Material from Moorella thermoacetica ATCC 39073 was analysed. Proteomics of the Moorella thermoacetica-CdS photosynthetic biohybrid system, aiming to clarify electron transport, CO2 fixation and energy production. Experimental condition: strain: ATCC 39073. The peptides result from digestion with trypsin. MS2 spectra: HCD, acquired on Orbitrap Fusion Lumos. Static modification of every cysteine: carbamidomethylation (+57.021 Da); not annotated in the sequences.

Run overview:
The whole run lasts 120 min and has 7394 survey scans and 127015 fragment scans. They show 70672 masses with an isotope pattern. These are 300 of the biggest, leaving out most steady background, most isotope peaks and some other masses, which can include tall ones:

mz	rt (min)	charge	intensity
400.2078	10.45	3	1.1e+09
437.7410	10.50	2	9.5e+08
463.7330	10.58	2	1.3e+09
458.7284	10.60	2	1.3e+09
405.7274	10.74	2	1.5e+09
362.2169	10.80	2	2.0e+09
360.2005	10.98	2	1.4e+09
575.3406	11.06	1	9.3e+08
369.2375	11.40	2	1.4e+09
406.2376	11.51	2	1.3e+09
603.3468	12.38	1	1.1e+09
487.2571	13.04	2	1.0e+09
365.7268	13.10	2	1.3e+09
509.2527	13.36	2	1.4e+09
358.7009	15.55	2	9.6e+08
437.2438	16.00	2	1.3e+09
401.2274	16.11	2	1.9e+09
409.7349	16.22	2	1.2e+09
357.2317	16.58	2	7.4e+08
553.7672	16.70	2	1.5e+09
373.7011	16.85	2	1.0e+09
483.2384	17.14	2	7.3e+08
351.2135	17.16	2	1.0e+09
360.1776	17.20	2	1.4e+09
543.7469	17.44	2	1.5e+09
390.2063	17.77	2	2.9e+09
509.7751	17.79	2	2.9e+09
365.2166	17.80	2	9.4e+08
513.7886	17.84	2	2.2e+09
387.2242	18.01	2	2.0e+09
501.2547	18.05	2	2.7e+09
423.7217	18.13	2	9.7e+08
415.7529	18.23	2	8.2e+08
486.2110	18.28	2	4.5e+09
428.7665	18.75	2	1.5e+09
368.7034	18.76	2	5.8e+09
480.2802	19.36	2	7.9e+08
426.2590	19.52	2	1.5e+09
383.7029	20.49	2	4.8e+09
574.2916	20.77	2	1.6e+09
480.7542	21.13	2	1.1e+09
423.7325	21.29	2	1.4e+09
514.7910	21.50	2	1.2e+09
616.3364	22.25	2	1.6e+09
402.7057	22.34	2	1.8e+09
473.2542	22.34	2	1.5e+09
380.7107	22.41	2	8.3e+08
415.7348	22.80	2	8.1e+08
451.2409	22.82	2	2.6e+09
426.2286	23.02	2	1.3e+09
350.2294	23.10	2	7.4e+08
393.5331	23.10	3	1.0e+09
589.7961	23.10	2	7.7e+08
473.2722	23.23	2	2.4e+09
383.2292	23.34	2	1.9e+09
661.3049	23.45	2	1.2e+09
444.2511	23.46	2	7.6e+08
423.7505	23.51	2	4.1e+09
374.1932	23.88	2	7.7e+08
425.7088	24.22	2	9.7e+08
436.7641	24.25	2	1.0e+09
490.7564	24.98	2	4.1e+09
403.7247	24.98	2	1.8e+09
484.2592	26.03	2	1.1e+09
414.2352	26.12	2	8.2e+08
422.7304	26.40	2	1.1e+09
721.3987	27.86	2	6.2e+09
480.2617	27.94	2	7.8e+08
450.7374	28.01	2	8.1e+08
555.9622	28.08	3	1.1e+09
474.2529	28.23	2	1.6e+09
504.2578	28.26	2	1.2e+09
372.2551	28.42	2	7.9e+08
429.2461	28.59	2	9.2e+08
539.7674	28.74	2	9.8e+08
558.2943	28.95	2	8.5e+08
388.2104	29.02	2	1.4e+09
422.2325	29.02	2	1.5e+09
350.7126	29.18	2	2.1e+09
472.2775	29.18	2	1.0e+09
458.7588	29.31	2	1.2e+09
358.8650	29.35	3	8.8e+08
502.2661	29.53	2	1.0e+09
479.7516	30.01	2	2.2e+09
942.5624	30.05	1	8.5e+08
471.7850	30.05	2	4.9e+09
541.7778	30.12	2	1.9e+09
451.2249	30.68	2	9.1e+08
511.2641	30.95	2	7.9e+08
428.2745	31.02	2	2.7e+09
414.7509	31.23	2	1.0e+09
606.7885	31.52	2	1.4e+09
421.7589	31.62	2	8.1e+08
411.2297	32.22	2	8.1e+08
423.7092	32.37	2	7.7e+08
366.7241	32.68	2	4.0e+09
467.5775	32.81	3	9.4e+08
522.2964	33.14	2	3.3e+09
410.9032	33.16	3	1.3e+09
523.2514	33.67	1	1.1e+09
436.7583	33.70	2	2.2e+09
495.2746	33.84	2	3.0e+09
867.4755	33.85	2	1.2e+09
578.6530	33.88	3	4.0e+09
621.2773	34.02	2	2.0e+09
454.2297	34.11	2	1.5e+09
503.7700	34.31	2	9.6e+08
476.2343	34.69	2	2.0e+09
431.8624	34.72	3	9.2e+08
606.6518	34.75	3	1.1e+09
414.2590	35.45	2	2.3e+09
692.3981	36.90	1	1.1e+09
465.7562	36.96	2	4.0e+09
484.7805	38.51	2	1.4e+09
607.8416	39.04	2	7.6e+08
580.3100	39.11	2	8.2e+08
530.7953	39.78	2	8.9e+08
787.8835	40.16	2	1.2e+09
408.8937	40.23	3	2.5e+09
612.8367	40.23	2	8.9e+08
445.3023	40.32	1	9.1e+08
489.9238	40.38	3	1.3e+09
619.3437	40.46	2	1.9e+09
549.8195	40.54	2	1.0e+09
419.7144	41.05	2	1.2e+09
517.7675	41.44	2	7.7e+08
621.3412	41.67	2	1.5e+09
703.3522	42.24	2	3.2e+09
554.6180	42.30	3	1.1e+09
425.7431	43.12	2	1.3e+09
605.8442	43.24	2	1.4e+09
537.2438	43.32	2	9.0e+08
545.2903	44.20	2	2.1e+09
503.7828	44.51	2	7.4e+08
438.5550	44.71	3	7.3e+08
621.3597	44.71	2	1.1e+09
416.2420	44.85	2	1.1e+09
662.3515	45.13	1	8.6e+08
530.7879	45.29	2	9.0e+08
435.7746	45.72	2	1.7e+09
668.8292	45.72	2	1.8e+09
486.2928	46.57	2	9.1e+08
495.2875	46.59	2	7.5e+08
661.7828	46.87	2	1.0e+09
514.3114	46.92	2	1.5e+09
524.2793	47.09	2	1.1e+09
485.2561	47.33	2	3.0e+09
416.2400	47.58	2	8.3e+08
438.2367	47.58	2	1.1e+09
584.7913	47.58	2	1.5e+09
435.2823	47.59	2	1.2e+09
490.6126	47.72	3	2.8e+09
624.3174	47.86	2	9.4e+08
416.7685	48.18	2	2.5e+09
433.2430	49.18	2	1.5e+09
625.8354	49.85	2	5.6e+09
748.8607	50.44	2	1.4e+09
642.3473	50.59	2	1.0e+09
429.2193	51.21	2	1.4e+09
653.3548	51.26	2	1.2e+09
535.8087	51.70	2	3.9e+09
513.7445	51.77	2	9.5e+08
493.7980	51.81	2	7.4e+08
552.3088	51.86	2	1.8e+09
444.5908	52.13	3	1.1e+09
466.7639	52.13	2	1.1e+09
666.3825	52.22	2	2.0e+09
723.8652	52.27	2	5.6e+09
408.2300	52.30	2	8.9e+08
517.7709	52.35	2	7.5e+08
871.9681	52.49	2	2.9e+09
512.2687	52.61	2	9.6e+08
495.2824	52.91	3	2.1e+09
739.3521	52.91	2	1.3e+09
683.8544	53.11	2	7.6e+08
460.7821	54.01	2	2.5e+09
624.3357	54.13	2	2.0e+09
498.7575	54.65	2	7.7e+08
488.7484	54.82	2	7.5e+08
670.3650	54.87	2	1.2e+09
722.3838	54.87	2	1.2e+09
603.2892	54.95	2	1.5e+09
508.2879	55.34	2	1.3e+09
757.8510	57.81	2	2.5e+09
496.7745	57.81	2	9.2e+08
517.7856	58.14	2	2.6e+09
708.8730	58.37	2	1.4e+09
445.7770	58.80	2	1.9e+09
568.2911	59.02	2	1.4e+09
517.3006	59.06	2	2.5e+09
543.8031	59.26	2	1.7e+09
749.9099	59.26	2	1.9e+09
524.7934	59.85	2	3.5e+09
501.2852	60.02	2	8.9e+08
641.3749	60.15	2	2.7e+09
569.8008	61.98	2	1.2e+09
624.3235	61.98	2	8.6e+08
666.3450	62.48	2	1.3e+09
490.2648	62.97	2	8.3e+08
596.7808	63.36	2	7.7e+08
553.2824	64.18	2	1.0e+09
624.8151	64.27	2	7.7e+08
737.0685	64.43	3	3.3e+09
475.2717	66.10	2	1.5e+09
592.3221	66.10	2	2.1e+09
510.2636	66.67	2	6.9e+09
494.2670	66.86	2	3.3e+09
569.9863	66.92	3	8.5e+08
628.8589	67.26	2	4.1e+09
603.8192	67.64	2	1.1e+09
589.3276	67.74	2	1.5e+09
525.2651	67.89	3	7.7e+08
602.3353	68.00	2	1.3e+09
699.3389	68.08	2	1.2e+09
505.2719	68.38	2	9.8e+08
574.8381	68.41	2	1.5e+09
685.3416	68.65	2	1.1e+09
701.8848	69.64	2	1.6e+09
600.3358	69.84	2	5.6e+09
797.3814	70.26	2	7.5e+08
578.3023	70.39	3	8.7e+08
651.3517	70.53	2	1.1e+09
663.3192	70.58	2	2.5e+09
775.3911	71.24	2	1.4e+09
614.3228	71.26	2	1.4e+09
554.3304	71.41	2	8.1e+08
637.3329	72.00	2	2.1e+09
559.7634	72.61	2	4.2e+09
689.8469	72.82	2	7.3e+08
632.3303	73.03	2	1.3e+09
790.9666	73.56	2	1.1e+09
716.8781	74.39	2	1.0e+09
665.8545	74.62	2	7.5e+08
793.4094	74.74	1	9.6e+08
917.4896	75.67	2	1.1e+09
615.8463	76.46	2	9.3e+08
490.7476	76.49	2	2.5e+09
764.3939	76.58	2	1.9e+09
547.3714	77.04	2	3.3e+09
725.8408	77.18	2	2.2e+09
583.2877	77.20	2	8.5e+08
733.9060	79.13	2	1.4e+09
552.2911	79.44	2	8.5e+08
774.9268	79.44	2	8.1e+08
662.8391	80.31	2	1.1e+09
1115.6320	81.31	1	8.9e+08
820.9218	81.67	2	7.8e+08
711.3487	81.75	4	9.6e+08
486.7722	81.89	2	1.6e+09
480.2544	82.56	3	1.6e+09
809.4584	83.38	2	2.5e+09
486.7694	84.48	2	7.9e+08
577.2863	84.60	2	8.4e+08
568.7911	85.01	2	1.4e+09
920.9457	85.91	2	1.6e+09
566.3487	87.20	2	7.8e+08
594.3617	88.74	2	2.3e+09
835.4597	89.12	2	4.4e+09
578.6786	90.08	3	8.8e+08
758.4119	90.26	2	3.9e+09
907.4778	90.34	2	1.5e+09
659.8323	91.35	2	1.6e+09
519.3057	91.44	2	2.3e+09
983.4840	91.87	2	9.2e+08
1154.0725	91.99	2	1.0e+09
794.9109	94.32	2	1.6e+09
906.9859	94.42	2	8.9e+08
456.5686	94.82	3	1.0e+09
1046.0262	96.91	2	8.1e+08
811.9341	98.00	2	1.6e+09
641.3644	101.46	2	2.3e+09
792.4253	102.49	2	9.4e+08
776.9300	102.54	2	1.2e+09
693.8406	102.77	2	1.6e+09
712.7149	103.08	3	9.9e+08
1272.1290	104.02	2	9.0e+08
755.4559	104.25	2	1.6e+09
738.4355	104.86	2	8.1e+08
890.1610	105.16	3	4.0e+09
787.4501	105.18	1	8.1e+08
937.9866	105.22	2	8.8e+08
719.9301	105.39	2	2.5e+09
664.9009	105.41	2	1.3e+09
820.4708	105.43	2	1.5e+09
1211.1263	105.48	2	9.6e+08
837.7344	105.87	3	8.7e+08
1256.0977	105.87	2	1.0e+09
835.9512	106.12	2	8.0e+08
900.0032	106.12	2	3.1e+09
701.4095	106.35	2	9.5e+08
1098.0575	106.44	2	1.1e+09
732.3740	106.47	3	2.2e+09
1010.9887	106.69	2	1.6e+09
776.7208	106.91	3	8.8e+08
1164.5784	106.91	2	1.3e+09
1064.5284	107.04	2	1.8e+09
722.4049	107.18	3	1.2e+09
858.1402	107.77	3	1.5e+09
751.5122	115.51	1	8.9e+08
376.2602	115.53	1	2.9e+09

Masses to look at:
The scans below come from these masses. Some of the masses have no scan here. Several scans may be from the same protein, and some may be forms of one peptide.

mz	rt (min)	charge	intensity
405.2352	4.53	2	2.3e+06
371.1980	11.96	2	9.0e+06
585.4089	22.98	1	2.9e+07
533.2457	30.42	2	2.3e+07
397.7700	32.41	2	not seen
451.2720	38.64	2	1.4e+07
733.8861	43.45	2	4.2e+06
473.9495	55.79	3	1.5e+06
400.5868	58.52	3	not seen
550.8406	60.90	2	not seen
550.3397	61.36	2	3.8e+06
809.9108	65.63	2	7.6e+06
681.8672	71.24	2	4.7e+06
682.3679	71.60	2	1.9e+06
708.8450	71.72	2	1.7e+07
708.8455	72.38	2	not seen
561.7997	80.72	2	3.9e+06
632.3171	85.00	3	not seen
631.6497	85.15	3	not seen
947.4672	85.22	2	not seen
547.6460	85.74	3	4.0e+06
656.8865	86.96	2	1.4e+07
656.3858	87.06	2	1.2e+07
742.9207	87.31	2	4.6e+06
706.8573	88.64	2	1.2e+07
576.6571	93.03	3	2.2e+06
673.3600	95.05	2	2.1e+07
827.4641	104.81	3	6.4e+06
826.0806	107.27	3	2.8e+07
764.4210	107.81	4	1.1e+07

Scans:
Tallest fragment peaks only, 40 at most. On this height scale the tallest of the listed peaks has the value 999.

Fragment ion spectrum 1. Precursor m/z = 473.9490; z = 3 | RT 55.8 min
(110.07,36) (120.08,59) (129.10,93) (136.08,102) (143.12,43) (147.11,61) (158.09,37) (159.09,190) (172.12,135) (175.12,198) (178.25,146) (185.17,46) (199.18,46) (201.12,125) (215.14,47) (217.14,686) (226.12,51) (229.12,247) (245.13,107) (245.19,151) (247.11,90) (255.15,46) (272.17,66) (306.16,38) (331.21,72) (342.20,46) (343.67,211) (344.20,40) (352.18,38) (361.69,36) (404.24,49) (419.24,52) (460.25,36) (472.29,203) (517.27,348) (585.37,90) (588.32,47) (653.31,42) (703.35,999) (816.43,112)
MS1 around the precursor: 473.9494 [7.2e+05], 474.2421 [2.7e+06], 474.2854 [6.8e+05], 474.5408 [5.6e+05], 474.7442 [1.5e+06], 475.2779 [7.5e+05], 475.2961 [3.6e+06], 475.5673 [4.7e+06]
Peak annotations: 175.12: y1 +R, 272.17: y2 +P, 472.29: y4 +SI, 585.37: y5 +L, 226.12: b2 +PQ, 361.69: b7 2+, 158.09: y1-NH3, 255.15: y2-NH3
Best match: PQKPGVDLLSIPR [low]; else PQKPGVDILSIPR [low]
The sequence fits with Ile and with Leu.
Source protein: Cell envelope-related transcriptional attenuator (Moth_2366, Q2RFZ1)

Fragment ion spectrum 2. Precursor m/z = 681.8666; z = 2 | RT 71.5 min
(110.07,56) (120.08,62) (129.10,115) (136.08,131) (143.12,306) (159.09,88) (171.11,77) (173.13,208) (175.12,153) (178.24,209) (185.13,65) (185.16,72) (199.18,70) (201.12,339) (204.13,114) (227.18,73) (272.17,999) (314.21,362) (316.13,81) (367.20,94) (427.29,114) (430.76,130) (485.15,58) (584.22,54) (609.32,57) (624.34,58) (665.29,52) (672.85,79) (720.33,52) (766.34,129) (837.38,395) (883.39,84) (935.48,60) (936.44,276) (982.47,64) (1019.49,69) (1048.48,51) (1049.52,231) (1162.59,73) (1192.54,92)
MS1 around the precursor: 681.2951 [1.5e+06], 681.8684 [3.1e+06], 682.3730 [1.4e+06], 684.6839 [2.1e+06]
Peak annotations: 175.12: y1 +R, 272.17: y2 +P, 665.29: y5 +YDD, 766.34: y6 +T, 837.38: y7 +A, 936.44: y8 +V, 1049.52: y9 +L, 201.12: b2 +SL, 314.21: b3 +I, 427.29: b4 +L, 173.13: a2, 143.12: internal VA-CO, 171.11: internal VA, 199.18: internal LI-CO, 227.18: internal LI, 136.08: imm(Y)
Best match: SLILVATYDDPR [high]
Source protein: Trans-hexaprenyltranstransferase (Moth_1252, Q2RJ23)

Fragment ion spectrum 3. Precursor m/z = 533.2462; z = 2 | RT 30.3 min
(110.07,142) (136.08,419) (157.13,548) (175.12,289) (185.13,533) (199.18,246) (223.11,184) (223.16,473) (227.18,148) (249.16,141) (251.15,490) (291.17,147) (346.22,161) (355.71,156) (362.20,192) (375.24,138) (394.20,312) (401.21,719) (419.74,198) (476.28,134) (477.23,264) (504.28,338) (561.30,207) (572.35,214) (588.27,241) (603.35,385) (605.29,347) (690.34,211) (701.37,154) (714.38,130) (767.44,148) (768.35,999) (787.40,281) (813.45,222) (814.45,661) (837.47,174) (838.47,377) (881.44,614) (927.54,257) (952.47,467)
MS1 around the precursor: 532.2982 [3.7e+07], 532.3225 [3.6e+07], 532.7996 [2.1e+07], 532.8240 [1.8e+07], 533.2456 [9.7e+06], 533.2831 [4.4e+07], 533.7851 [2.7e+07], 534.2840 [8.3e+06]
Peak annotations: 175.12: y1 +R, 504.28: y4 +DIT, 561.30: y5 +G, 690.34: y6 +E, 787.40: y7 +P, 394.20: y7 2+, 136.08: imm(Y)
Best match: YDPEGDITR [high]
Source protein: Cell envelope-related transcriptional attenuator (Moth_2366, Q2RFZ1)

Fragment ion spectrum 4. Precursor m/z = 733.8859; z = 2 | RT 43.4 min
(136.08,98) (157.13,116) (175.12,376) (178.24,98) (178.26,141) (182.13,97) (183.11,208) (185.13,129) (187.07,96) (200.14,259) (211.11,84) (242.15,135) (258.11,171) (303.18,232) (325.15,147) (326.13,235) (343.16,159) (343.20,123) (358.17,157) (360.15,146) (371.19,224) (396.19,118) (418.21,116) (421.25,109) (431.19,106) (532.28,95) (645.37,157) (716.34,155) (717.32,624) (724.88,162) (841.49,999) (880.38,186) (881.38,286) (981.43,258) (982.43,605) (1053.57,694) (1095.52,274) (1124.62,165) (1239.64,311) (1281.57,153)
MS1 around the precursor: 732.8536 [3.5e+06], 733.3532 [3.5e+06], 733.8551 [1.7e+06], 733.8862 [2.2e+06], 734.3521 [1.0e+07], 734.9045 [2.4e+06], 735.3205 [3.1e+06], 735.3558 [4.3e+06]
Peak annotations: 175.12: y1 +R, 532.28: y5, 645.37: y6 +L, 841.49: y8 +PV, 421.25: y8 2+, 1053.57: y10 +PD, 1124.62: y11 +A, 1239.64: y12 +D, 343.16: b3 +QVD, 211.11: b2-NH3, 325.15: b3-H2O, 326.13: b3-NH3, 396.19: b4-H2O, 200.14: a2, 724.88: prec-H2O 2+, 187.07: internal DA, 358.17: internal SQAA
Best match: QVDAPDPVLSQAAR [high]
Source protein: Trans-hexaprenyltranstransferase (Moth_1252, Q2RJ23)
Probable co-eluting peptide: LAGEITYPSDDAGR/2 at m/z 732.85, with 185.13: b2, 242.15: b3, 303.18: y3, 371.19: b4, 418.21: y4, 717.32: y7, 880.38: y8, 981.43: y9

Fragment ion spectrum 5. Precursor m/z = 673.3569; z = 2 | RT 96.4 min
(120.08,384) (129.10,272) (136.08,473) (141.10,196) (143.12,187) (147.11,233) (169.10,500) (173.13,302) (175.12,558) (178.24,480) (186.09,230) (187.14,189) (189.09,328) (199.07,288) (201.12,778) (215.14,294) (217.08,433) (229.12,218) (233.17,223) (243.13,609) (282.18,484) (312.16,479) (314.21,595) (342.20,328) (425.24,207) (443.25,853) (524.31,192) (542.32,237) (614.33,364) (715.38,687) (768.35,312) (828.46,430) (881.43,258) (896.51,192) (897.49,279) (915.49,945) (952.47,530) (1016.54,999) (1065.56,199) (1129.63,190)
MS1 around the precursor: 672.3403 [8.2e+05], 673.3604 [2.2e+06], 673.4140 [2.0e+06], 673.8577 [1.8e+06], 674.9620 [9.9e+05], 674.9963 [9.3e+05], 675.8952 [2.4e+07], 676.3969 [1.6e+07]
Peak annotations: 175.12: y1 +R, 614.33: y4 +YYI, 715.38: y5 +T, 828.46: y6 +L, 915.49: y7 +S, 1016.54: y8 +T, 1129.63: y9 +L, 217.08: b2 +DT, 897.49: y7-H2O, 199.07: b2-H2O, 312.16: b3-H2O, 189.09: a2, 173.13: internal SL-CO, 187.14: internal TL-CO, 201.12: internal SL, 215.14: internal TL, 136.08: imm(Y)
Best match: DTLTSLTYYIR [high]
Source protein: Trans-hexaprenyltranstransferase (Moth_1252, Q2RJ23)

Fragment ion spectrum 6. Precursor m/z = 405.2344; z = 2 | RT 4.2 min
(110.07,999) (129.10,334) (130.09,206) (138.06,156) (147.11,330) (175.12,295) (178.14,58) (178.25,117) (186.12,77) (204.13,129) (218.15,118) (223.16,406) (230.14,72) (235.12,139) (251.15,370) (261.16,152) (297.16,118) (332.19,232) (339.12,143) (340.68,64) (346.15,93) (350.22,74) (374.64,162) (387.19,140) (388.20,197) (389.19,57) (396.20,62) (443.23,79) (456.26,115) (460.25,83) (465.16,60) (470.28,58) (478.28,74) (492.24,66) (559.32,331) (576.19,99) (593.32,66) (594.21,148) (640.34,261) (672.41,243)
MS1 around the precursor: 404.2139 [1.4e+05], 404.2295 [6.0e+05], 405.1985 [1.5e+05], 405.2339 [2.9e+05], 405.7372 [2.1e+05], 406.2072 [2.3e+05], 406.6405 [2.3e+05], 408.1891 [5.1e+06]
Peak annotations: 147.11: y1 +K, 204.13: y2 +G, 261.16: y3 +G, 332.19: y4 +A, 460.25: y5 +Q, 559.32: y6 +V, 672.41: y7 +L, 251.15: b2 +HL, 350.22: b3 +V, 478.28: b4 +Q, 129.10: y1-H2O, 130.09: y1-NH3, 186.12: y2-H2O, 443.23: y5-NH3, 223.16: a2, 110.07: imm(H)
Best match: HLVQAGGK [high]
Source protein: Trans-hexaprenyltranstransferase (Moth_1252, Q2RJ23)

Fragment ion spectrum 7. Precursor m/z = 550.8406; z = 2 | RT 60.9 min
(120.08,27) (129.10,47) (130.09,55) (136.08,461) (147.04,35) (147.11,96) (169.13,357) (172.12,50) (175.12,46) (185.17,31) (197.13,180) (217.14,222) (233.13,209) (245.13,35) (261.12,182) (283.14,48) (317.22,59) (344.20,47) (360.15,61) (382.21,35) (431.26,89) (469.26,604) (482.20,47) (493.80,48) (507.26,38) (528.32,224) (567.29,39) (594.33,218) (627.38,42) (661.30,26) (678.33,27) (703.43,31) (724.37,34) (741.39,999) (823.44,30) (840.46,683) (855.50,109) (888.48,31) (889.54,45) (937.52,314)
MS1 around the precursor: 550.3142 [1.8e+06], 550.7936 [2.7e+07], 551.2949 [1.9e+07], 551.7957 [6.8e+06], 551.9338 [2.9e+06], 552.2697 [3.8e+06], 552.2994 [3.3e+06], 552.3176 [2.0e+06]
Peak annotations: 147.11: y1 +K, 703.43: y7, 889.54: y9 +SV, 493.80: y10 2+ +P, 129.10: y1-H2O, 130.09: y1-NH3
Best match: IPSVLASVSVK with an M+1 precursor [medium]
Source protein: Trans-hexaprenyltranstransferase (Moth_1252, Q2RJ23), if the peptide is right

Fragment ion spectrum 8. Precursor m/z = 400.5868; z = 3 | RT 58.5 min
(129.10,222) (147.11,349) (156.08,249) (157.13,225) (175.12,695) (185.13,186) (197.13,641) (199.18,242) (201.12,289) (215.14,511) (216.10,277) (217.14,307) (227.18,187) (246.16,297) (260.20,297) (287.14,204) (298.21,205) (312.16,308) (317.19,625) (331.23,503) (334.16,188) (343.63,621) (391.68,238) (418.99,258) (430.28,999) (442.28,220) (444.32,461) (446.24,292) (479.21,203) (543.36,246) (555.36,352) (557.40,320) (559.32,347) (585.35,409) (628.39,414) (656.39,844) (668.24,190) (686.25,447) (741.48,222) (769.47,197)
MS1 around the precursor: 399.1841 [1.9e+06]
Peak annotations: 175.12: y1 +R, 246.16: y2 +A, 317.19: y3 +A, 430.28: y4 +L, 543.36: y5 +I, 585.35: b5, 656.39: b6 +A, 769.47: b7 +I, 628.39: a6, 741.48: a7, 298.21: internal AIL
Best match: LRPAFAILAAR with an M+1 precursor [high]
Source protein: Trans-hexaprenyltranstransferase (Moth_1252, Q2RJ23)

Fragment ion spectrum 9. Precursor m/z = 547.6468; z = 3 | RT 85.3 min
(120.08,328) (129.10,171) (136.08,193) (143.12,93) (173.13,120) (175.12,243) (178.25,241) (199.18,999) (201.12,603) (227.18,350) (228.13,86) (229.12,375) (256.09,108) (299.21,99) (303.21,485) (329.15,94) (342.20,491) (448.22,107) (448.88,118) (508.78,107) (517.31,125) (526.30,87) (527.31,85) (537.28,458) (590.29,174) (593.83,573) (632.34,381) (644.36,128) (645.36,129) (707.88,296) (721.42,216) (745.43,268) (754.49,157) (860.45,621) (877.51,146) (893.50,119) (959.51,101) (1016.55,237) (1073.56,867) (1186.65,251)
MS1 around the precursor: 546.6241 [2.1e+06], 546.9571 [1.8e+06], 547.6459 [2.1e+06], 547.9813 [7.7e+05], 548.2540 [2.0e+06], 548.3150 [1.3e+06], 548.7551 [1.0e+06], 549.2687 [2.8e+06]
Peak annotations: 175.12: y1 +R, 303.21: y2 +K, 517.31: y4 +VD, 632.34: y5 +D, 745.43: y6 +I, 860.45: y7 +D, 959.51: y8 +V, 1016.55: y9 +G, 508.78: y9 2+, 1073.56: y10 +G, 537.28: y10 2+, 1186.65: y11 +L, 593.83: y11 2+, 707.88: y13 2+ +DI, 227.18: b2 +II, 342.20: b3 +D, 199.18: a2, 201.12: internal ID-CO, 228.13: internal LGG, 229.12: internal ID, 329.15: internal GGVD
Best match: IIDILGGVDIDVDKR [high]
Source protein: Cell envelope-related transcriptional attenuator (Moth_2366, Q2RFZ1)

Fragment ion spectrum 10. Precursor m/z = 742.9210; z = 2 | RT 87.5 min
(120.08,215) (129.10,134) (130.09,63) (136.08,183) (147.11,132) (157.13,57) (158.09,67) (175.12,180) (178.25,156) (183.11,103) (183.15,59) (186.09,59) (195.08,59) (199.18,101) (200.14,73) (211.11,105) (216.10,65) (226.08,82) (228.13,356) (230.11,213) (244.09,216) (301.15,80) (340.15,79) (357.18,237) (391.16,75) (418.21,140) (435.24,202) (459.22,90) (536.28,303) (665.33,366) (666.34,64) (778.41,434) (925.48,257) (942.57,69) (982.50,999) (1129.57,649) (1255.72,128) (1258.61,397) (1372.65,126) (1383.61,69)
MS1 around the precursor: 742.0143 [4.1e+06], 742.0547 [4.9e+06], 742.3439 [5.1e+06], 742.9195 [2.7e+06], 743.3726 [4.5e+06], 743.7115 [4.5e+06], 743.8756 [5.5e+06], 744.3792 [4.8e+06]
Peak annotations: 147.11: y1 +K, 942.57: y8, 1255.72: y11 +AEI, 230.11: b2 +TQ, 301.15: b3 +A, 129.10: y1-H2O, 130.09: y1-NH3
Best match: TQAEIQEAIQLIK [fairly high]
Source protein: Trans-hexaprenyltranstransferase (Moth_1252, Q2RJ23)
Probable co-eluting peptide: INEFGFIETPYR/2 at m/z 743.37, with 175.12: y1, 228.13: b2, 357.18: b3, 536.28: y4, 665.33: y5, 778.41: y6, 925.48: y7, 982.50: y8, 1129.57: y9, 1258.61: y10, 1372.65: y11

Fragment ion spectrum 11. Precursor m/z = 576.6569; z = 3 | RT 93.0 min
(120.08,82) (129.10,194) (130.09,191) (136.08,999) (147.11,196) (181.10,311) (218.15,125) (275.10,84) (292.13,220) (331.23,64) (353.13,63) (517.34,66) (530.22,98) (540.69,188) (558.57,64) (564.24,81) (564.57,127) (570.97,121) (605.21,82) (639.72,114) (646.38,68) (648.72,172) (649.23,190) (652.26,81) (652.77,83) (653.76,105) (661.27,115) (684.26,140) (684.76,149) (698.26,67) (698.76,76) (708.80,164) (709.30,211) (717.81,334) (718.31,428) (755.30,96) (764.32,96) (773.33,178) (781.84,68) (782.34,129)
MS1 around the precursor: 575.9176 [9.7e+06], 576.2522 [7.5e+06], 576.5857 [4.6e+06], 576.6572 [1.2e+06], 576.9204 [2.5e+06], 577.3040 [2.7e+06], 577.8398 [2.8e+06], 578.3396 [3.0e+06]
Peak annotations: 147.11: y1 +K, 129.10: y1-H2O, 130.09: y1-NH3
Best match: DKTQAEIQEAIQLIK [low]
Source protein: Trans-hexaprenyltranstransferase (Moth_1252, Q2RJ23), if the peptide is right

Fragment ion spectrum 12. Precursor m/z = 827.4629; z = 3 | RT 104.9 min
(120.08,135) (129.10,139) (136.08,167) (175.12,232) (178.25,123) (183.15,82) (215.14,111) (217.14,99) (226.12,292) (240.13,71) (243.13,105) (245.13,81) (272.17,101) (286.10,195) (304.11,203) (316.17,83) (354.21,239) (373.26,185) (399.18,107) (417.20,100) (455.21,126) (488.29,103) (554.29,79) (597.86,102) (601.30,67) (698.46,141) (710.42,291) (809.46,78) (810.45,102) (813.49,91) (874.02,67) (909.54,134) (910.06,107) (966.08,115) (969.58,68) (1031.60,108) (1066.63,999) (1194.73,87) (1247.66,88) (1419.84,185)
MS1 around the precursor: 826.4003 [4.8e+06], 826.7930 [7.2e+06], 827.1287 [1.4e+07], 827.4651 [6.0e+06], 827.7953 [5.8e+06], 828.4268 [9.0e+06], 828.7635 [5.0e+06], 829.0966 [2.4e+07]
Peak annotations: 175.12: y1 +R, 272.17: y2 +P, 698.46: y6, 813.49: y7 +D, 969.58: y9 +GV, 1066.63: y10 +P, 1194.73: y11 +K, 597.86: y11 2+, 1419.84: y13 +PQ, 710.42: y13 2+, 874.02: y16 2+ +VLD, 909.54: y17 2+ +A, 966.08: y18 2+ +L, 1031.60: y19 2+ +M, 304.11: b3 +SDT, 417.20: b4 +I, 286.10: b3-H2O, 399.18: b4-H2O, 215.14: internal TI, 217.14: internal IM-CO, 226.12: internal PQ, 245.13: internal IM, 316.17: internal MLA, 354.21: internal PQK
Best match: SDTIMLAVLDPQKPGVDLLSIPR with an M+2 precursor [low]; else SDTIMLAVLDPQKPGVDILSIPR with an M+2 precursor [low]
The sequence fits with Ile and with Leu.
Source protein: Cell envelope-related transcriptional attenuator (Moth_2366, Q2RFZ1)

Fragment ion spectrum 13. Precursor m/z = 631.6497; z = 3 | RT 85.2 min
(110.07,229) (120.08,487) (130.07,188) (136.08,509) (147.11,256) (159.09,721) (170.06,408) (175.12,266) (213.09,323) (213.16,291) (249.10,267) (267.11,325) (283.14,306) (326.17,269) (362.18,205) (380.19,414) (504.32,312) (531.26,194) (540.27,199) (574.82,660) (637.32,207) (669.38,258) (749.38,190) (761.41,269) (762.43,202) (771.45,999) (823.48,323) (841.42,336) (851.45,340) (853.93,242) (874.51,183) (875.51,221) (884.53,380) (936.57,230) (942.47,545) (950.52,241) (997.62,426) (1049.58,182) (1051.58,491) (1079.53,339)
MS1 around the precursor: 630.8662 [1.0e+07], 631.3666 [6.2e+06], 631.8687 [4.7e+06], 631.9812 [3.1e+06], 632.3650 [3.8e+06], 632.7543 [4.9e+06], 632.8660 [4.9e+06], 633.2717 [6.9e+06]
Peak annotations: 175.12: y1 +R, 669.38: y5, 841.42: y7 +GD, 942.47: y8 +T, 1079.53: y9 +H, 540.27: y9 2+, 853.93: y15 2+, 531.26: y9-H2O 2+, 110.07: imm(H), 120.08: imm(F), 136.08: imm(Y), 159.09: imm(W)
Best match: WGQELSLHTGDYLFAR [fairly high]
Source protein: Trans-hexaprenyltranstransferase (Moth_1252, Q2RJ23)

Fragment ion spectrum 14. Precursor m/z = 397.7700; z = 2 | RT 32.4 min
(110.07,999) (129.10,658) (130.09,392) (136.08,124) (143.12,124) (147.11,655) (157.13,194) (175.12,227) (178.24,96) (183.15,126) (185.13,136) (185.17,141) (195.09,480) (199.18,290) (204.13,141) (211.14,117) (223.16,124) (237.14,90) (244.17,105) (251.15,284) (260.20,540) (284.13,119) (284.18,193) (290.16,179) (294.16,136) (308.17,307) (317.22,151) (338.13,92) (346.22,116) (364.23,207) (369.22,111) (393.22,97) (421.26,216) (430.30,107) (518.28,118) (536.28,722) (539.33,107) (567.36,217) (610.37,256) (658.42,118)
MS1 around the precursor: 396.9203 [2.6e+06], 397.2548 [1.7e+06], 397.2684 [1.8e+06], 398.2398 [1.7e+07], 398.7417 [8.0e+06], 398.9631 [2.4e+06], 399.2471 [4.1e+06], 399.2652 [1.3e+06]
Peak annotations: 147.11: y1 +K, 204.13: y2 +G, 317.22: y3 +L, 430.30: y4 +L, 567.36: y5 +H, 284.18: y5 2+, 364.23: b3 +LIH, 129.10: y1-H2O, 130.09: y1-NH3, 346.22: b3-H2O, 199.18: a2, 421.26: internal HLLG, 110.07: imm(H)
Best match: LIHLLGK with an M+1 precursor [high]
Source protein: Trans-hexaprenyltranstransferase (Moth_1252, Q2RJ23)

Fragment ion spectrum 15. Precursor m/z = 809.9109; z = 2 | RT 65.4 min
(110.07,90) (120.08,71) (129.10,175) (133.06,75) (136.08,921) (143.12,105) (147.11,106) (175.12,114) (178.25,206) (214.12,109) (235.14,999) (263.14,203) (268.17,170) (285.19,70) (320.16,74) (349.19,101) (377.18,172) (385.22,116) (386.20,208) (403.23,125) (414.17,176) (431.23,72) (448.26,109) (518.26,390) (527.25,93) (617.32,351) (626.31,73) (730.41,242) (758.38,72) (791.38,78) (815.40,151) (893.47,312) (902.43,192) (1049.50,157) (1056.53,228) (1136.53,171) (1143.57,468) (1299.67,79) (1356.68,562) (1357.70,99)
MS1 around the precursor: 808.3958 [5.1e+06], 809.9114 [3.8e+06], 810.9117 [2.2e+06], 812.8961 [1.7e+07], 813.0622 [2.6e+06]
Peak annotations: 147.11: y1 +K, 403.23: y3 +QQ, 518.26: y4 +D, 617.32: y5 +V, 730.41: y6 +I, 893.47: y7 +Y, 1056.53: y8 +Y, 1143.57: y9 +S, 1299.67: y11 +GV, 1356.68: y12 +G, 263.14: b2 +YV, 320.16: b3 +G, 377.18: b4 +G, 129.10: y1-H2O, 385.22: y3-H2O, 386.20: y3-NH3, 235.14: a2, 349.19: a4, 214.12: internal VGG, 414.17: internal SYY, 527.25: internal SYYI, 136.08: imm(Y)
Best match: YVGGVSYYIVDQQK [high]
Source protein: Cell envelope-related transcriptional attenuator (Moth_2366, Q2RFZ1)
Probable co-eluting peptide: GYNFSFSGPASQAER/2 at m/z 809.37, with 175.12: y1, 758.38: y7, 815.40: y8, 902.43: y9, 1049.50: y10, 1136.53: y11

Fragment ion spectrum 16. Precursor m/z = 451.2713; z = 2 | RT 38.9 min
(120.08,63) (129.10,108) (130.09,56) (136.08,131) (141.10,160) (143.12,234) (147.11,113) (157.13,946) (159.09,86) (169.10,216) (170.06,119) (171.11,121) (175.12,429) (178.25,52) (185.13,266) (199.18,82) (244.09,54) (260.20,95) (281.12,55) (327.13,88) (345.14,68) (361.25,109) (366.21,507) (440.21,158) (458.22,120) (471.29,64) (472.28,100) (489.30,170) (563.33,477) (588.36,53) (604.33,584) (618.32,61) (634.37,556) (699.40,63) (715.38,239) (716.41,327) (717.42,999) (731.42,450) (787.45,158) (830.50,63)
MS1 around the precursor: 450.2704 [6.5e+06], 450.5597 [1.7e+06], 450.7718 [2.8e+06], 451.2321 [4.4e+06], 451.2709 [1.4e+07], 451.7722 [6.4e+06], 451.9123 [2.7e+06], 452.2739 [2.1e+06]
Peak annotations: 147.11: y1 +K, 260.20: y2 +L, 361.25: y3 +T, 489.30: y4 +Q, 604.33: y5 +D, 717.42: y6 +I, 830.50: y7 +L, 185.13: b2 +AL, 129.10: y1-H2O, 130.09: y1-NH3, 471.29: y4-H2O, 472.28: y4-NH3, 699.40: y6-H2O, 157.13: a2, 244.09: internal DQ, 327.13: internal DQT-H2O, 345.14: internal DQT, 458.22: internal IDQT
Best match: ALIDQTLK [high]
Source protein: Cell envelope-related transcriptional attenuator (Moth_2366, Q2RFZ1)

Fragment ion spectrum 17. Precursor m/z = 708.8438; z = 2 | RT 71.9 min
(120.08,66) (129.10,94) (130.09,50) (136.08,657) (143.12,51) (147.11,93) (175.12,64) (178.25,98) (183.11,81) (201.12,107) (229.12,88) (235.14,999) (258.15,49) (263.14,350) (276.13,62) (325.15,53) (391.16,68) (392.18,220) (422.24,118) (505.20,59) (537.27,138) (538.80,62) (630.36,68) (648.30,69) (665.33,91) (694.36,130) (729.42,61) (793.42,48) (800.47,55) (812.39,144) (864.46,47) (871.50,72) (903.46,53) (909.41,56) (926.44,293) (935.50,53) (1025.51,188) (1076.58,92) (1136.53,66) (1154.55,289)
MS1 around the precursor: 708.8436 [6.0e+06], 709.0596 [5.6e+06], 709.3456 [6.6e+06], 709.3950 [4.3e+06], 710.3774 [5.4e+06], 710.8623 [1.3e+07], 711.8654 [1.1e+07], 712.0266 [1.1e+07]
Peak annotations: 147.11: y1 +K, 422.24: y3 +FQ, 537.27: y4 +D, 665.33: y5 +Q, 812.39: y6 +F, 926.44: y7 +N, 1025.51: y8 +V, 1154.55: y9 +E, 263.14: b2 +YV, 392.18: b3 +E, 129.10: y1-H2O, 130.09: y1-NH3, 258.15: y2-NH3, 648.30: y5-NH3, 909.41: y7-NH3, 1136.53: y9-H2O, 235.14: a2, 201.12: internal VE-CO, 229.12: internal VE, 276.13: internal FQ, 391.16: internal FQD, 505.20: internal NFQD, 120.08: imm(F), 136.08: imm(Y)
Best match: YVEVNFQDFQK [high]
Source protein: Cell envelope-related transcriptional attenuator (Moth_2366, Q2RFZ1)

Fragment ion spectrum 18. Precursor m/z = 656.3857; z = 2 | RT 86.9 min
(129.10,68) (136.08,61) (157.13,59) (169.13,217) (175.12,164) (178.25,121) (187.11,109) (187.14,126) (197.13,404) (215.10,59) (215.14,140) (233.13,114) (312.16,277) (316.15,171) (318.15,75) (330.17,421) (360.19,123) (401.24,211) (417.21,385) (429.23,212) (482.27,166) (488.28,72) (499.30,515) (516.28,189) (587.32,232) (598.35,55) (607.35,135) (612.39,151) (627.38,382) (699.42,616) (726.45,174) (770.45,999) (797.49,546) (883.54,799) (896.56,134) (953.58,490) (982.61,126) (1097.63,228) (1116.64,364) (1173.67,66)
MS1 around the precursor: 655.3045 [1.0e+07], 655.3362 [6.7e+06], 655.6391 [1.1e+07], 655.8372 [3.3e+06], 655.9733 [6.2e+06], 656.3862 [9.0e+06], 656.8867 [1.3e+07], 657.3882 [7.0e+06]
Peak annotations: 175.12: y1 +R, 499.30: y4 +PNL, 612.39: y5 +I, 699.42: y6 +S, 770.45: y7 +A, 883.54: y8 +L, 982.61: y9 +V, 1097.63: y10 +D, 215.14: b2 +LT, 330.17: b3 +D, 429.23: b4 +V, 482.27: y4-NH3, 197.13: b2-H2O, 312.16: b3-H2O, 187.14: a2, 401.24: a4, 187.11: internal DV-CO, 215.10: internal DV, 316.15: internal TDV
Best match: LTDVLASIPNLR [high]
Source protein: Cell envelope-related transcriptional attenuator (Moth_2366, Q2RFZ1)

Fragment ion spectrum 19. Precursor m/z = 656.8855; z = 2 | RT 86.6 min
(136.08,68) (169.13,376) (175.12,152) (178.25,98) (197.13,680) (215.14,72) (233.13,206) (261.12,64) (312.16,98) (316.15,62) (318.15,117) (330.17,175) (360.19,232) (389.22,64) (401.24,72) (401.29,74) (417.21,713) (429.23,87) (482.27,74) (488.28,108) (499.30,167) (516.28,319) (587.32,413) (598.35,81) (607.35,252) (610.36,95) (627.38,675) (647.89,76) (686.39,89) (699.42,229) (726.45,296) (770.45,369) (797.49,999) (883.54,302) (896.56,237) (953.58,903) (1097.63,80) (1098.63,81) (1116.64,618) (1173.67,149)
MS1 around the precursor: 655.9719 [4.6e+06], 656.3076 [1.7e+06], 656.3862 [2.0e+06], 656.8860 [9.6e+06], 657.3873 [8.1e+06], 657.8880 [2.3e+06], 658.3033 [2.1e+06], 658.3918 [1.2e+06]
Peak annotations: 175.12: y1 +R, 499.30: y4 +PNL, 699.42: y6 +SI, 770.45: y7 +A, 883.54: y8 +L, 1097.63: y10 +DV, 215.14: b2 +LT, 330.17: b3 +D, 429.23: b4 +V, 482.27: y4-NH3, 197.13: b2-H2O, 312.16: b3-H2O, 401.24: a4, 316.15: internal TDV, 1098.63: y10 iso1
Best match: LTDVLASIPNLR with an M+1 precursor [high]
Source protein: Cell envelope-related transcriptional attenuator (Moth_2366, Q2RFZ1)

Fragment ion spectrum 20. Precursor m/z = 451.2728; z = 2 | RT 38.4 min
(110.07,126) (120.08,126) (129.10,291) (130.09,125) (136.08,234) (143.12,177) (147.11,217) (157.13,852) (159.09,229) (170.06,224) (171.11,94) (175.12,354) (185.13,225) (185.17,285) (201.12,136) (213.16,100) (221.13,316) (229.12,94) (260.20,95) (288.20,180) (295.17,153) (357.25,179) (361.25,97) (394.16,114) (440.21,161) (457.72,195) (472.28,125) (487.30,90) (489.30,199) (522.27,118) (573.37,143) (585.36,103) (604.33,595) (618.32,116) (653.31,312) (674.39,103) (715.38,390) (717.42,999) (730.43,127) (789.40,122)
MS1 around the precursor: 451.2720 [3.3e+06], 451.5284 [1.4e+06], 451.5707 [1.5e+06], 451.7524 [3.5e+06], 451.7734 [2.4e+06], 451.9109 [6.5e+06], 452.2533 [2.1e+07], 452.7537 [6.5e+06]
The same precursor as scan 16 and at about the same time. Recurring here: scan 16's b2, y1, y2, y3, y4, y5 and y6.
Peak annotations: 147.11: y1 +K, 260.20: y2 +L, 361.25: y3 +T, 489.30: y4 +Q, 604.33: y5 +D, 717.42: y6 +I, 185.13: b2 +AL, 129.10: y1-H2O, 130.09: y1-NH3, 472.28: y4-NH3, 157.13: a2
Best match: ALIDQTLK [high]
Source protein: Cell envelope-related transcriptional attenuator (Moth_2366, Q2RFZ1)

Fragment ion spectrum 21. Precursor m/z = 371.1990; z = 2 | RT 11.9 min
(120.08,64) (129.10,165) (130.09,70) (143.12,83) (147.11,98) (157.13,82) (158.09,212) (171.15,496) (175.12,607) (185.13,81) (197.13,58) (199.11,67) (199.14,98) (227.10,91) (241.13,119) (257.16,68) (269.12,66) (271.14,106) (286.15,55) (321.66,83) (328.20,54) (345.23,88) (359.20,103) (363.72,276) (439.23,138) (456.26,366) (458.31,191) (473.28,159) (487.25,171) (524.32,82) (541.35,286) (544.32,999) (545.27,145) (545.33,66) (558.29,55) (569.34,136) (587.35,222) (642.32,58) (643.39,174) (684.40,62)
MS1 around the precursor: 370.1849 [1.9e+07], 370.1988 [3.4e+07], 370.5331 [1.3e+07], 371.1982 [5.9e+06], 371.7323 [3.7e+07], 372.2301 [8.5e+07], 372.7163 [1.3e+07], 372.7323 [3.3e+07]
Peak annotations: 175.12: y1 +R, 359.20: y3 +PS, 545.27: y5 +GE, 642.32: y6 +P, 321.66: y6 2+, 197.13: b2 +VP, 158.09: y1-NH3
Best match: VPGEPSR [low]
Source protein: Cell envelope-related transcriptional attenuator (Moth_2366, Q2RFZ1), if the peptide is right

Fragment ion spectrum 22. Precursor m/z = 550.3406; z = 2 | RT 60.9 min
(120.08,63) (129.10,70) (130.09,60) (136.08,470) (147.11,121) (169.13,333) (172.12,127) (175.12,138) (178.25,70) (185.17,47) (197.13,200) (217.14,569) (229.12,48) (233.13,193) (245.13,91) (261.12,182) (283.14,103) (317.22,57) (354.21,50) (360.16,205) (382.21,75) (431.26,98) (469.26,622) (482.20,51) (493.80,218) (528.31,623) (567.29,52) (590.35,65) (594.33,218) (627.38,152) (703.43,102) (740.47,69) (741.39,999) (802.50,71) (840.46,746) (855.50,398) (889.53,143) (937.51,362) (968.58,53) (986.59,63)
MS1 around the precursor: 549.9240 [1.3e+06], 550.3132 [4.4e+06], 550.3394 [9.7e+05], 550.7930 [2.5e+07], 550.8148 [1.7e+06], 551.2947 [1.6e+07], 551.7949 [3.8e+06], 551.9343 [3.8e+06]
Peak annotations: 147.11: y1 +K, 590.35: y6, 703.43: y7 +L, 802.50: y8 +V, 889.53: y9 +S, 986.59: y10 +P, 493.80: y10 2+, 129.10: y1-H2O, 130.09: y1-NH3, 968.58: y10-H2O
Best match: IPSVLASVSVK [fairly high]
Source protein: Trans-hexaprenyltranstransferase (Moth_1252, Q2RJ23)
Probable co-eluting peptide: MIDLVPANVK/2 at m/z 550.31, with 245.13: b2, 360.16: b3, 431.26: y4, 528.31: y5, 627.38: y6, 740.47: y7, 855.50: y8

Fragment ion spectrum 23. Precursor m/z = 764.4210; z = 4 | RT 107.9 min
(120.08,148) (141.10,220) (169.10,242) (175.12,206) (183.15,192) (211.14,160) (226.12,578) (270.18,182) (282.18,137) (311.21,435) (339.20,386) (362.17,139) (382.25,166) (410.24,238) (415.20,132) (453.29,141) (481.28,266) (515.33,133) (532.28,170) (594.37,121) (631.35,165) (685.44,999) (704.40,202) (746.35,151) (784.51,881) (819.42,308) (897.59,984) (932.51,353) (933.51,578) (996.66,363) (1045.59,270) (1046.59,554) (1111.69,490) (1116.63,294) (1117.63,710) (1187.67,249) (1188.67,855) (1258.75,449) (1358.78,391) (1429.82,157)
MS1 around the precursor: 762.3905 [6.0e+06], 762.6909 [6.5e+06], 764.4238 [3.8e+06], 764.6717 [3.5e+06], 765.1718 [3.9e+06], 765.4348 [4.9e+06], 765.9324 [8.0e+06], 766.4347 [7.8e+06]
Peak annotations: none
Best match: no confident match

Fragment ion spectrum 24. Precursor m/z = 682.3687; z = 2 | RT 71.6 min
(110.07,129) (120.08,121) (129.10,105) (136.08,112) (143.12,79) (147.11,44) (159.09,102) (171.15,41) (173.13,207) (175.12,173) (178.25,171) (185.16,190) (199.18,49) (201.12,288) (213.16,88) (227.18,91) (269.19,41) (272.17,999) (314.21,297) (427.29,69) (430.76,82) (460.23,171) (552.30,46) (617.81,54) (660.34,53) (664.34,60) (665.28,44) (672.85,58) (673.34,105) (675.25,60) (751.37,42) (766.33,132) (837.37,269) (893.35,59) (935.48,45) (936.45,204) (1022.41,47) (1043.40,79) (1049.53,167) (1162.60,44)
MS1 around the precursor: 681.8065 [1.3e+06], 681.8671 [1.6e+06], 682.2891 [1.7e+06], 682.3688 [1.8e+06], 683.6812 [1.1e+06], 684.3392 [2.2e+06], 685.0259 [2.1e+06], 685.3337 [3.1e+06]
Peak annotations: 175.12: y1 +R, 272.17: y2 +P, 665.28: y5 +YDD, 766.33: y6 +T, 837.37: y7 +A, 936.45: y8 +V, 1049.53: y9 +L, 1162.60: y10 +I, 201.12: b2 +SL, 314.21: b3 +I, 427.29: b4 +L, 173.13: a2, 672.85: prec-H2O 2+, 185.16: internal LV-CO, 199.18: internal LI-CO, 213.16: internal LV, 227.18: internal LI, 136.08: imm(Y)
Best match: SLILVATYDDPR with an M+1 precursor [high]
Source protein: Trans-hexaprenyltranstransferase (Moth_1252, Q2RJ23)

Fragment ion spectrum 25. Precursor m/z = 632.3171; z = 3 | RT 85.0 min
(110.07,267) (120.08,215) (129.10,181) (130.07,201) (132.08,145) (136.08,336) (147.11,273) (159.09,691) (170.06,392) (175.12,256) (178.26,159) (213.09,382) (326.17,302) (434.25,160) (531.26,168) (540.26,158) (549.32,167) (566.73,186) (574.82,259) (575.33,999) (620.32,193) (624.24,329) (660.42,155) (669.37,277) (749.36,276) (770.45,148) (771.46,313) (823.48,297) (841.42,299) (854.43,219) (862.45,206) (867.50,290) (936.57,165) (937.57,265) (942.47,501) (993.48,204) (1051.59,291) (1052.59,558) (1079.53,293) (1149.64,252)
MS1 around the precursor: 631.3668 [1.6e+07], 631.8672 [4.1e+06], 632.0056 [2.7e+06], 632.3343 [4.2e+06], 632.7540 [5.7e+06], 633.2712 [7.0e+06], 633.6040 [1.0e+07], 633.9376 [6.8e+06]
Peak annotations: 175.12: y1 +R, 669.37: y5, 841.42: y7 +GD, 942.47: y8 +T, 1079.53: y9 +H, 540.26: y9 2+, 531.26: y9-H2O 2+, 110.07: imm(H), 120.08: imm(F), 136.08: imm(Y), 159.09: imm(W)
Best match: WGQELSLHTGDYLFAR with an M+2 precursor [fairly high]
Source protein: Trans-hexaprenyltranstransferase (Moth_1252, Q2RJ23)

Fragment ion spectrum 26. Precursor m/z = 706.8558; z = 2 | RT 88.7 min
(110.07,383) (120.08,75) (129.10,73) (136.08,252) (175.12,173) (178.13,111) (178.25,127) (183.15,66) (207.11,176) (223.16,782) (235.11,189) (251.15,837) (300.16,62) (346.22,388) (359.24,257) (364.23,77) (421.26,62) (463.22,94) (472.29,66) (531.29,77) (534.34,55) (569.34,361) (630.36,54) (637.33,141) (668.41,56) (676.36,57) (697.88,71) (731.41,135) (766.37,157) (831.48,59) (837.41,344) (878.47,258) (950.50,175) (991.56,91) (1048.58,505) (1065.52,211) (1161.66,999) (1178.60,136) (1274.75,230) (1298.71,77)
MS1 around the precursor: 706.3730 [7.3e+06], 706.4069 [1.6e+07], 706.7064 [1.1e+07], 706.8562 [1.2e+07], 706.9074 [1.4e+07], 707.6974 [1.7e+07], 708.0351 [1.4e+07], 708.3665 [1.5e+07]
Peak annotations: 175.12: y1 +R, 637.33: y5, 766.37: y6 +E, 837.41: y7 +A, 950.50: y8 +I, 1065.52: y9 +D, 1178.60: y10 +L, 235.11: b2 +YA, 463.22: b4 +LD, 207.11: a2, 300.16: internal ALD, 136.08: imm(Y)
Best match: YALDIAEGYLER [high]
Source protein: Trans-hexaprenyltranstransferase (Moth_1252, Q2RJ23)
Probable co-eluting peptide: HLLGLFTVGDLAR/2 at m/z 706.41, with 251.15: b2, 359.24: y3, 364.23: b3, 421.26: b4, 531.29: y5, 534.34: b5, 630.36: y6, 731.41: y7, 878.47: y8, 991.56: y9, 1048.58: y10, 1161.66: y11, 1274.75: y12

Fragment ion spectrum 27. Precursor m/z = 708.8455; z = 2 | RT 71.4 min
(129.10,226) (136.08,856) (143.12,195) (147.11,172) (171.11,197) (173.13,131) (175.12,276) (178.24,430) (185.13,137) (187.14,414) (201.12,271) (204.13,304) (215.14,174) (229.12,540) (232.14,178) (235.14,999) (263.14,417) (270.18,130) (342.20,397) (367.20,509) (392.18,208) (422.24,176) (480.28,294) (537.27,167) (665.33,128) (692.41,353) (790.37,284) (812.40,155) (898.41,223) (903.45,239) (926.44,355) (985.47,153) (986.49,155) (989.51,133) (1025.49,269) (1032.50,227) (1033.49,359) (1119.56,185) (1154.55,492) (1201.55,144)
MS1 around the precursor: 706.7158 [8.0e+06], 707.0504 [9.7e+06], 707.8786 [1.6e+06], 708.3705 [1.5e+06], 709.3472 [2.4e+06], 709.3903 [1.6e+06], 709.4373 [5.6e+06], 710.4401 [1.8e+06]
The same precursor as scan 17. Recurring here: scan 17's y1, y3, y4, y5, y6, y7, y8 and y9.
Peak annotations: 147.11: y1 +K, 422.24: y3 +FQ, 537.27: y4 +D, 665.33: y5 +Q, 812.40: y6 +F, 926.44: y7 +N, 1025.49: y8 +V, 1154.55: y9 +E, 263.14: b2 +YV, 392.18: b3 +E, 129.10: y1-H2O, 235.14: a2, 136.08: imm(Y)
Best match: YVEVNFQDFQK [high]
Source protein: Cell envelope-related transcriptional attenuator (Moth_2366, Q2RFZ1)

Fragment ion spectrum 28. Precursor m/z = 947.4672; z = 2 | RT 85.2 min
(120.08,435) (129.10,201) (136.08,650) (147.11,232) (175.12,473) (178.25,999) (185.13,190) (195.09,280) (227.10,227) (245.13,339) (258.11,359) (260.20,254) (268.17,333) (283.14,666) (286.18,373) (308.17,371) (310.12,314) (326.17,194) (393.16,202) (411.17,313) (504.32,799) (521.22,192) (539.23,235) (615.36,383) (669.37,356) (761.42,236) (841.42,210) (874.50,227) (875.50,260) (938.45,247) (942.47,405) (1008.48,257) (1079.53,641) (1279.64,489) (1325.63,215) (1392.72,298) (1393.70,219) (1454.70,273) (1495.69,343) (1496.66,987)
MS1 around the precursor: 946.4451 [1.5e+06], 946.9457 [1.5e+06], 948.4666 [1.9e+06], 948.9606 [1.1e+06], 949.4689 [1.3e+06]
Peak annotations: 175.12: y1 +R, 669.37: y5, 841.42: y7 +GD, 942.47: y8 +T, 1079.53: y9 +H, 1279.64: y11 +SL, 1392.72: y12 +L, 938.45: prec-NH3 2+, 120.08: imm(F), 136.08: imm(Y)
Best match: WGQELSLHTGDYLFAR with an M+1 precursor [fairly high]
Source protein: Trans-hexaprenyltranstransferase (Moth_1252, Q2RJ23)

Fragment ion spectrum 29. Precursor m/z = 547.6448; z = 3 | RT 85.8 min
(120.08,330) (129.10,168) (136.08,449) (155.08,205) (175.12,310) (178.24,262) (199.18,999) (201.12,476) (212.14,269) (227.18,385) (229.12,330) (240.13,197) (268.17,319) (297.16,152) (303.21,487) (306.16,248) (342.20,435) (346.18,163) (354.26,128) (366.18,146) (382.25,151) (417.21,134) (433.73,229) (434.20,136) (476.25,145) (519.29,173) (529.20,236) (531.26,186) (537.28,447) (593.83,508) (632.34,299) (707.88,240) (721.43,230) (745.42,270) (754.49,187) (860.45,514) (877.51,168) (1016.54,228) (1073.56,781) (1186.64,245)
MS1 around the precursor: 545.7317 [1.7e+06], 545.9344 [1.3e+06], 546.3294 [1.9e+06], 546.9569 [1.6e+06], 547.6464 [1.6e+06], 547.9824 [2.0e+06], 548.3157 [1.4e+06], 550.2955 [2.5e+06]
Same precursor as scan 9. Recurring here: scan 9's y6, y7, y9, y10, y10 2+, y11, y11 2+ and y13 2+.
Peak annotations: 175.12: y1 +R, 303.21: y2 +K, 632.34: y5 +DVD, 745.42: y6 +I, 860.45: y7 +D, 1016.54: y9 +GV, 1073.56: y10 +G, 537.28: y10 2+, 1186.64: y11 +L, 593.83: y11 2+, 707.88: y13 2+ +DI, 227.18: b2 +II, 342.20: b3 +D, 199.18: a2, 201.12: internal ID-CO, 229.12: internal ID
Best match: IIDILGGVDIDVDKR [high]
Source protein: Cell envelope-related transcriptional attenuator (Moth_2366, Q2RFZ1)

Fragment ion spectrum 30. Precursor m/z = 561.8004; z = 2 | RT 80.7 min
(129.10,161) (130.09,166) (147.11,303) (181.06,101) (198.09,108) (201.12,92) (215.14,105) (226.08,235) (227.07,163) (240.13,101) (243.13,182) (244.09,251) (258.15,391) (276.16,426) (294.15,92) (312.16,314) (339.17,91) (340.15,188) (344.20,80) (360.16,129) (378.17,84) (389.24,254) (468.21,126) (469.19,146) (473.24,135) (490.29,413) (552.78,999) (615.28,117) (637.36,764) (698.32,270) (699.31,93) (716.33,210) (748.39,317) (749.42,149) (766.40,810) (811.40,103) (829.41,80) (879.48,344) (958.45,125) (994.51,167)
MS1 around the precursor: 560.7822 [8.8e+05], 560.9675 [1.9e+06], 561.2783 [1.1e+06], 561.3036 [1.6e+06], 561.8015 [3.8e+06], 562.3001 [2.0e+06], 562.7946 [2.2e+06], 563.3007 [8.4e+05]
Peak annotations: 147.11: y1 +K, 749.42: y7, 129.10: y1-H2O, 130.09: y1-NH3, 552.78: prec-H2O 2+
Best match: EMLSLALSMK [low]
Source protein: Cell envelope-related transcriptional attenuator (Moth_2366, Q2RFZ1), if the peptide is right

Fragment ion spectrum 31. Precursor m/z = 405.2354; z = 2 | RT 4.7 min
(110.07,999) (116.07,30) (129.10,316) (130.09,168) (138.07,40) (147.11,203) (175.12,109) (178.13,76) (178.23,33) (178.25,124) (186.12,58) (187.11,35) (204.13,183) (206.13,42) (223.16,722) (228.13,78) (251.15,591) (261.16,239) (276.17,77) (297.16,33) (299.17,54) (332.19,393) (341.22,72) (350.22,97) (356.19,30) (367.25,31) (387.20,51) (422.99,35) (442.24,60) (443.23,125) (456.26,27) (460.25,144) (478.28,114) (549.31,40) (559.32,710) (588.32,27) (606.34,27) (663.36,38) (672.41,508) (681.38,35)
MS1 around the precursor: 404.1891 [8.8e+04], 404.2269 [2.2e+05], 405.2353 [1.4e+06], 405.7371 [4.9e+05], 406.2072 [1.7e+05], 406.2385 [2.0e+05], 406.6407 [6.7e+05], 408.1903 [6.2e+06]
Same precursor as scan 6 and at about the same time. Recurring here: that scan's b4, y1, y2, y3, y4, y5, y6 and y7.
Peak annotations: 147.11: y1 +K, 204.13: y2 +G, 261.16: y3 +G, 332.19: y4 +A, 460.25: y5 +Q, 559.32: y6 +V, 672.41: y7 +L, 251.15: b2 +HL, 350.22: b3 +V, 478.28: b4 +Q, 549.31: b5 +A, 606.34: b6 +G, 663.36: b7 +G, 129.10: y1-H2O, 130.09: y1-NH3, 186.12: y2-H2O, 187.11: y2-NH3, 443.23: y5-NH3, 588.32: b6-H2O, 223.16: a2, 228.13: internal VQ, 299.17: internal VQA, 341.22: internal LVQ, 356.19: internal VQAG, 110.07: imm(H)
Best match: HLVQAGGK [high]
Source protein: Trans-hexaprenyltranstransferase (Moth_1252, Q2RJ23)

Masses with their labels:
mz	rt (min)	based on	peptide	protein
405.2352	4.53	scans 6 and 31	HLVQAGGK	Trans-hexaprenyltranstransferase (Q2RJ23)
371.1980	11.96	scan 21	VPGEPSR (uncertain)	Cell envelope-related transcriptional attenuator (Q2RFZ1), if the peptide is right
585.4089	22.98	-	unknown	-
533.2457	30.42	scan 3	YDPEGDITR	Cell envelope-related transcriptional attenuator (Q2RFZ1)
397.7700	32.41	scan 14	LIHLLGK with an M+1 precursor	Trans-hexaprenyltranstransferase (Q2RJ23)
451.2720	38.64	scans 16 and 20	ALIDQTLK	Cell envelope-related transcriptional attenuator (Q2RFZ1)
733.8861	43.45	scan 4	QVDAPDPVLSQAAR	Trans-hexaprenyltranstransferase (Q2RJ23)
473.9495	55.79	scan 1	PQKPGVDLLSIPR (I or L uncertain)	Cell envelope-related transcriptional attenuator (Q2RFZ1)
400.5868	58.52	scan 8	LRPAFAILAAR with an M+1 precursor	Trans-hexaprenyltranstransferase (Q2RJ23)
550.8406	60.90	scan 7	IPSVLASVSVK with an M+1 precursor (uncertain)	Trans-hexaprenyltranstransferase (Q2RJ23), if the peptide is right
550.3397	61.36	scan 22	IPSVLASVSVK	Trans-hexaprenyltranstransferase (Q2RJ23)
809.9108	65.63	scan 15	YVGGVSYYIVDQQK	Cell envelope-related transcriptional attenuator (Q2RFZ1)
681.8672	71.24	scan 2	SLILVATYDDPR	Trans-hexaprenyltranstransferase (Q2RJ23)
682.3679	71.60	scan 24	SLILVATYDDPR with an M+1 precursor	Trans-hexaprenyltranstransferase (Q2RJ23)
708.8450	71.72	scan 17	YVEVNFQDFQK	Cell envelope-related transcriptional attenuator (Q2RFZ1)
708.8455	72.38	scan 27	YVEVNFQDFQK	Cell envelope-related transcriptional attenuator (Q2RFZ1)
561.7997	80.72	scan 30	EMLSLALSMK (uncertain)	Cell envelope-related transcriptional attenuator (Q2RFZ1), if the peptide is right
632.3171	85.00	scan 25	WGQELSLHTGDYLFAR with an M+2 precursor	Trans-hexaprenyltranstransferase (Q2RJ23)
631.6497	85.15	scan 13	WGQELSLHTGDYLFAR	Trans-hexaprenyltranstransferase (Q2RJ23)
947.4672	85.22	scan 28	WGQELSLHTGDYLFAR with an M+1 precursor	Trans-hexaprenyltranstransferase (Q2RJ23)
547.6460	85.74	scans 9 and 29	IIDILGGVDIDVDKR	Cell envelope-related transcriptional attenuator (Q2RFZ1)
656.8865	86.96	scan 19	LTDVLASIPNLR with an M+1 precursor	Cell envelope-related transcriptional attenuator (Q2RFZ1)
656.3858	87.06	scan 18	LTDVLASIPNLR	Cell envelope-related transcriptional attenuator (Q2RFZ1)
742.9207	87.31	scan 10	TQAEIQEAIQLIK	Trans-hexaprenyltranstransferase (Q2RJ23)
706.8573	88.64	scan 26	YALDIAEGYLER	Trans-hexaprenyltranstransferase (Q2RJ23)
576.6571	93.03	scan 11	DKTQAEIQEAIQLIK (uncertain)	Trans-hexaprenyltranstransferase (Q2RJ23), if the peptide is right
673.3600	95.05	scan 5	DTLTSLTYYIR	Trans-hexaprenyltranstransferase (Q2RJ23)
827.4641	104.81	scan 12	SDTIMLAVLDPQKPGVDLLSIPR with an M+2 precursor (I or L uncertain)	Cell envelope-related transcriptional attenuator (Q2RFZ1)
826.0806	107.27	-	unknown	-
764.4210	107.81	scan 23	unknown	-

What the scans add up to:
- Scans 1, 3, 9, 12, 15, 16, 17, 18, 19, 20, 27 and 29: 8 peptides of Cell envelope-related transcriptional attenuator (Moth_2366, Q2RFZ1). These scans cover residues 98-120, 161-186, 216-224, 234-241 and 294-319 of its 319 residues. Scans 21 and 30 may belong here too.
- Scans 2, 4, 5, 6, 8, 10, 13, 14, 22, 24, 25, 26, 28 and 31: 10 peptides of Trans-hexaprenyltranstransferase (Moth_1252, Q2RJ23). These scans cover residues 24-45, 47-57, 103-141, 253-259, 263-275, 282-293 and 308-318 of its 322 residues. Scans 7 and 11 may belong here too.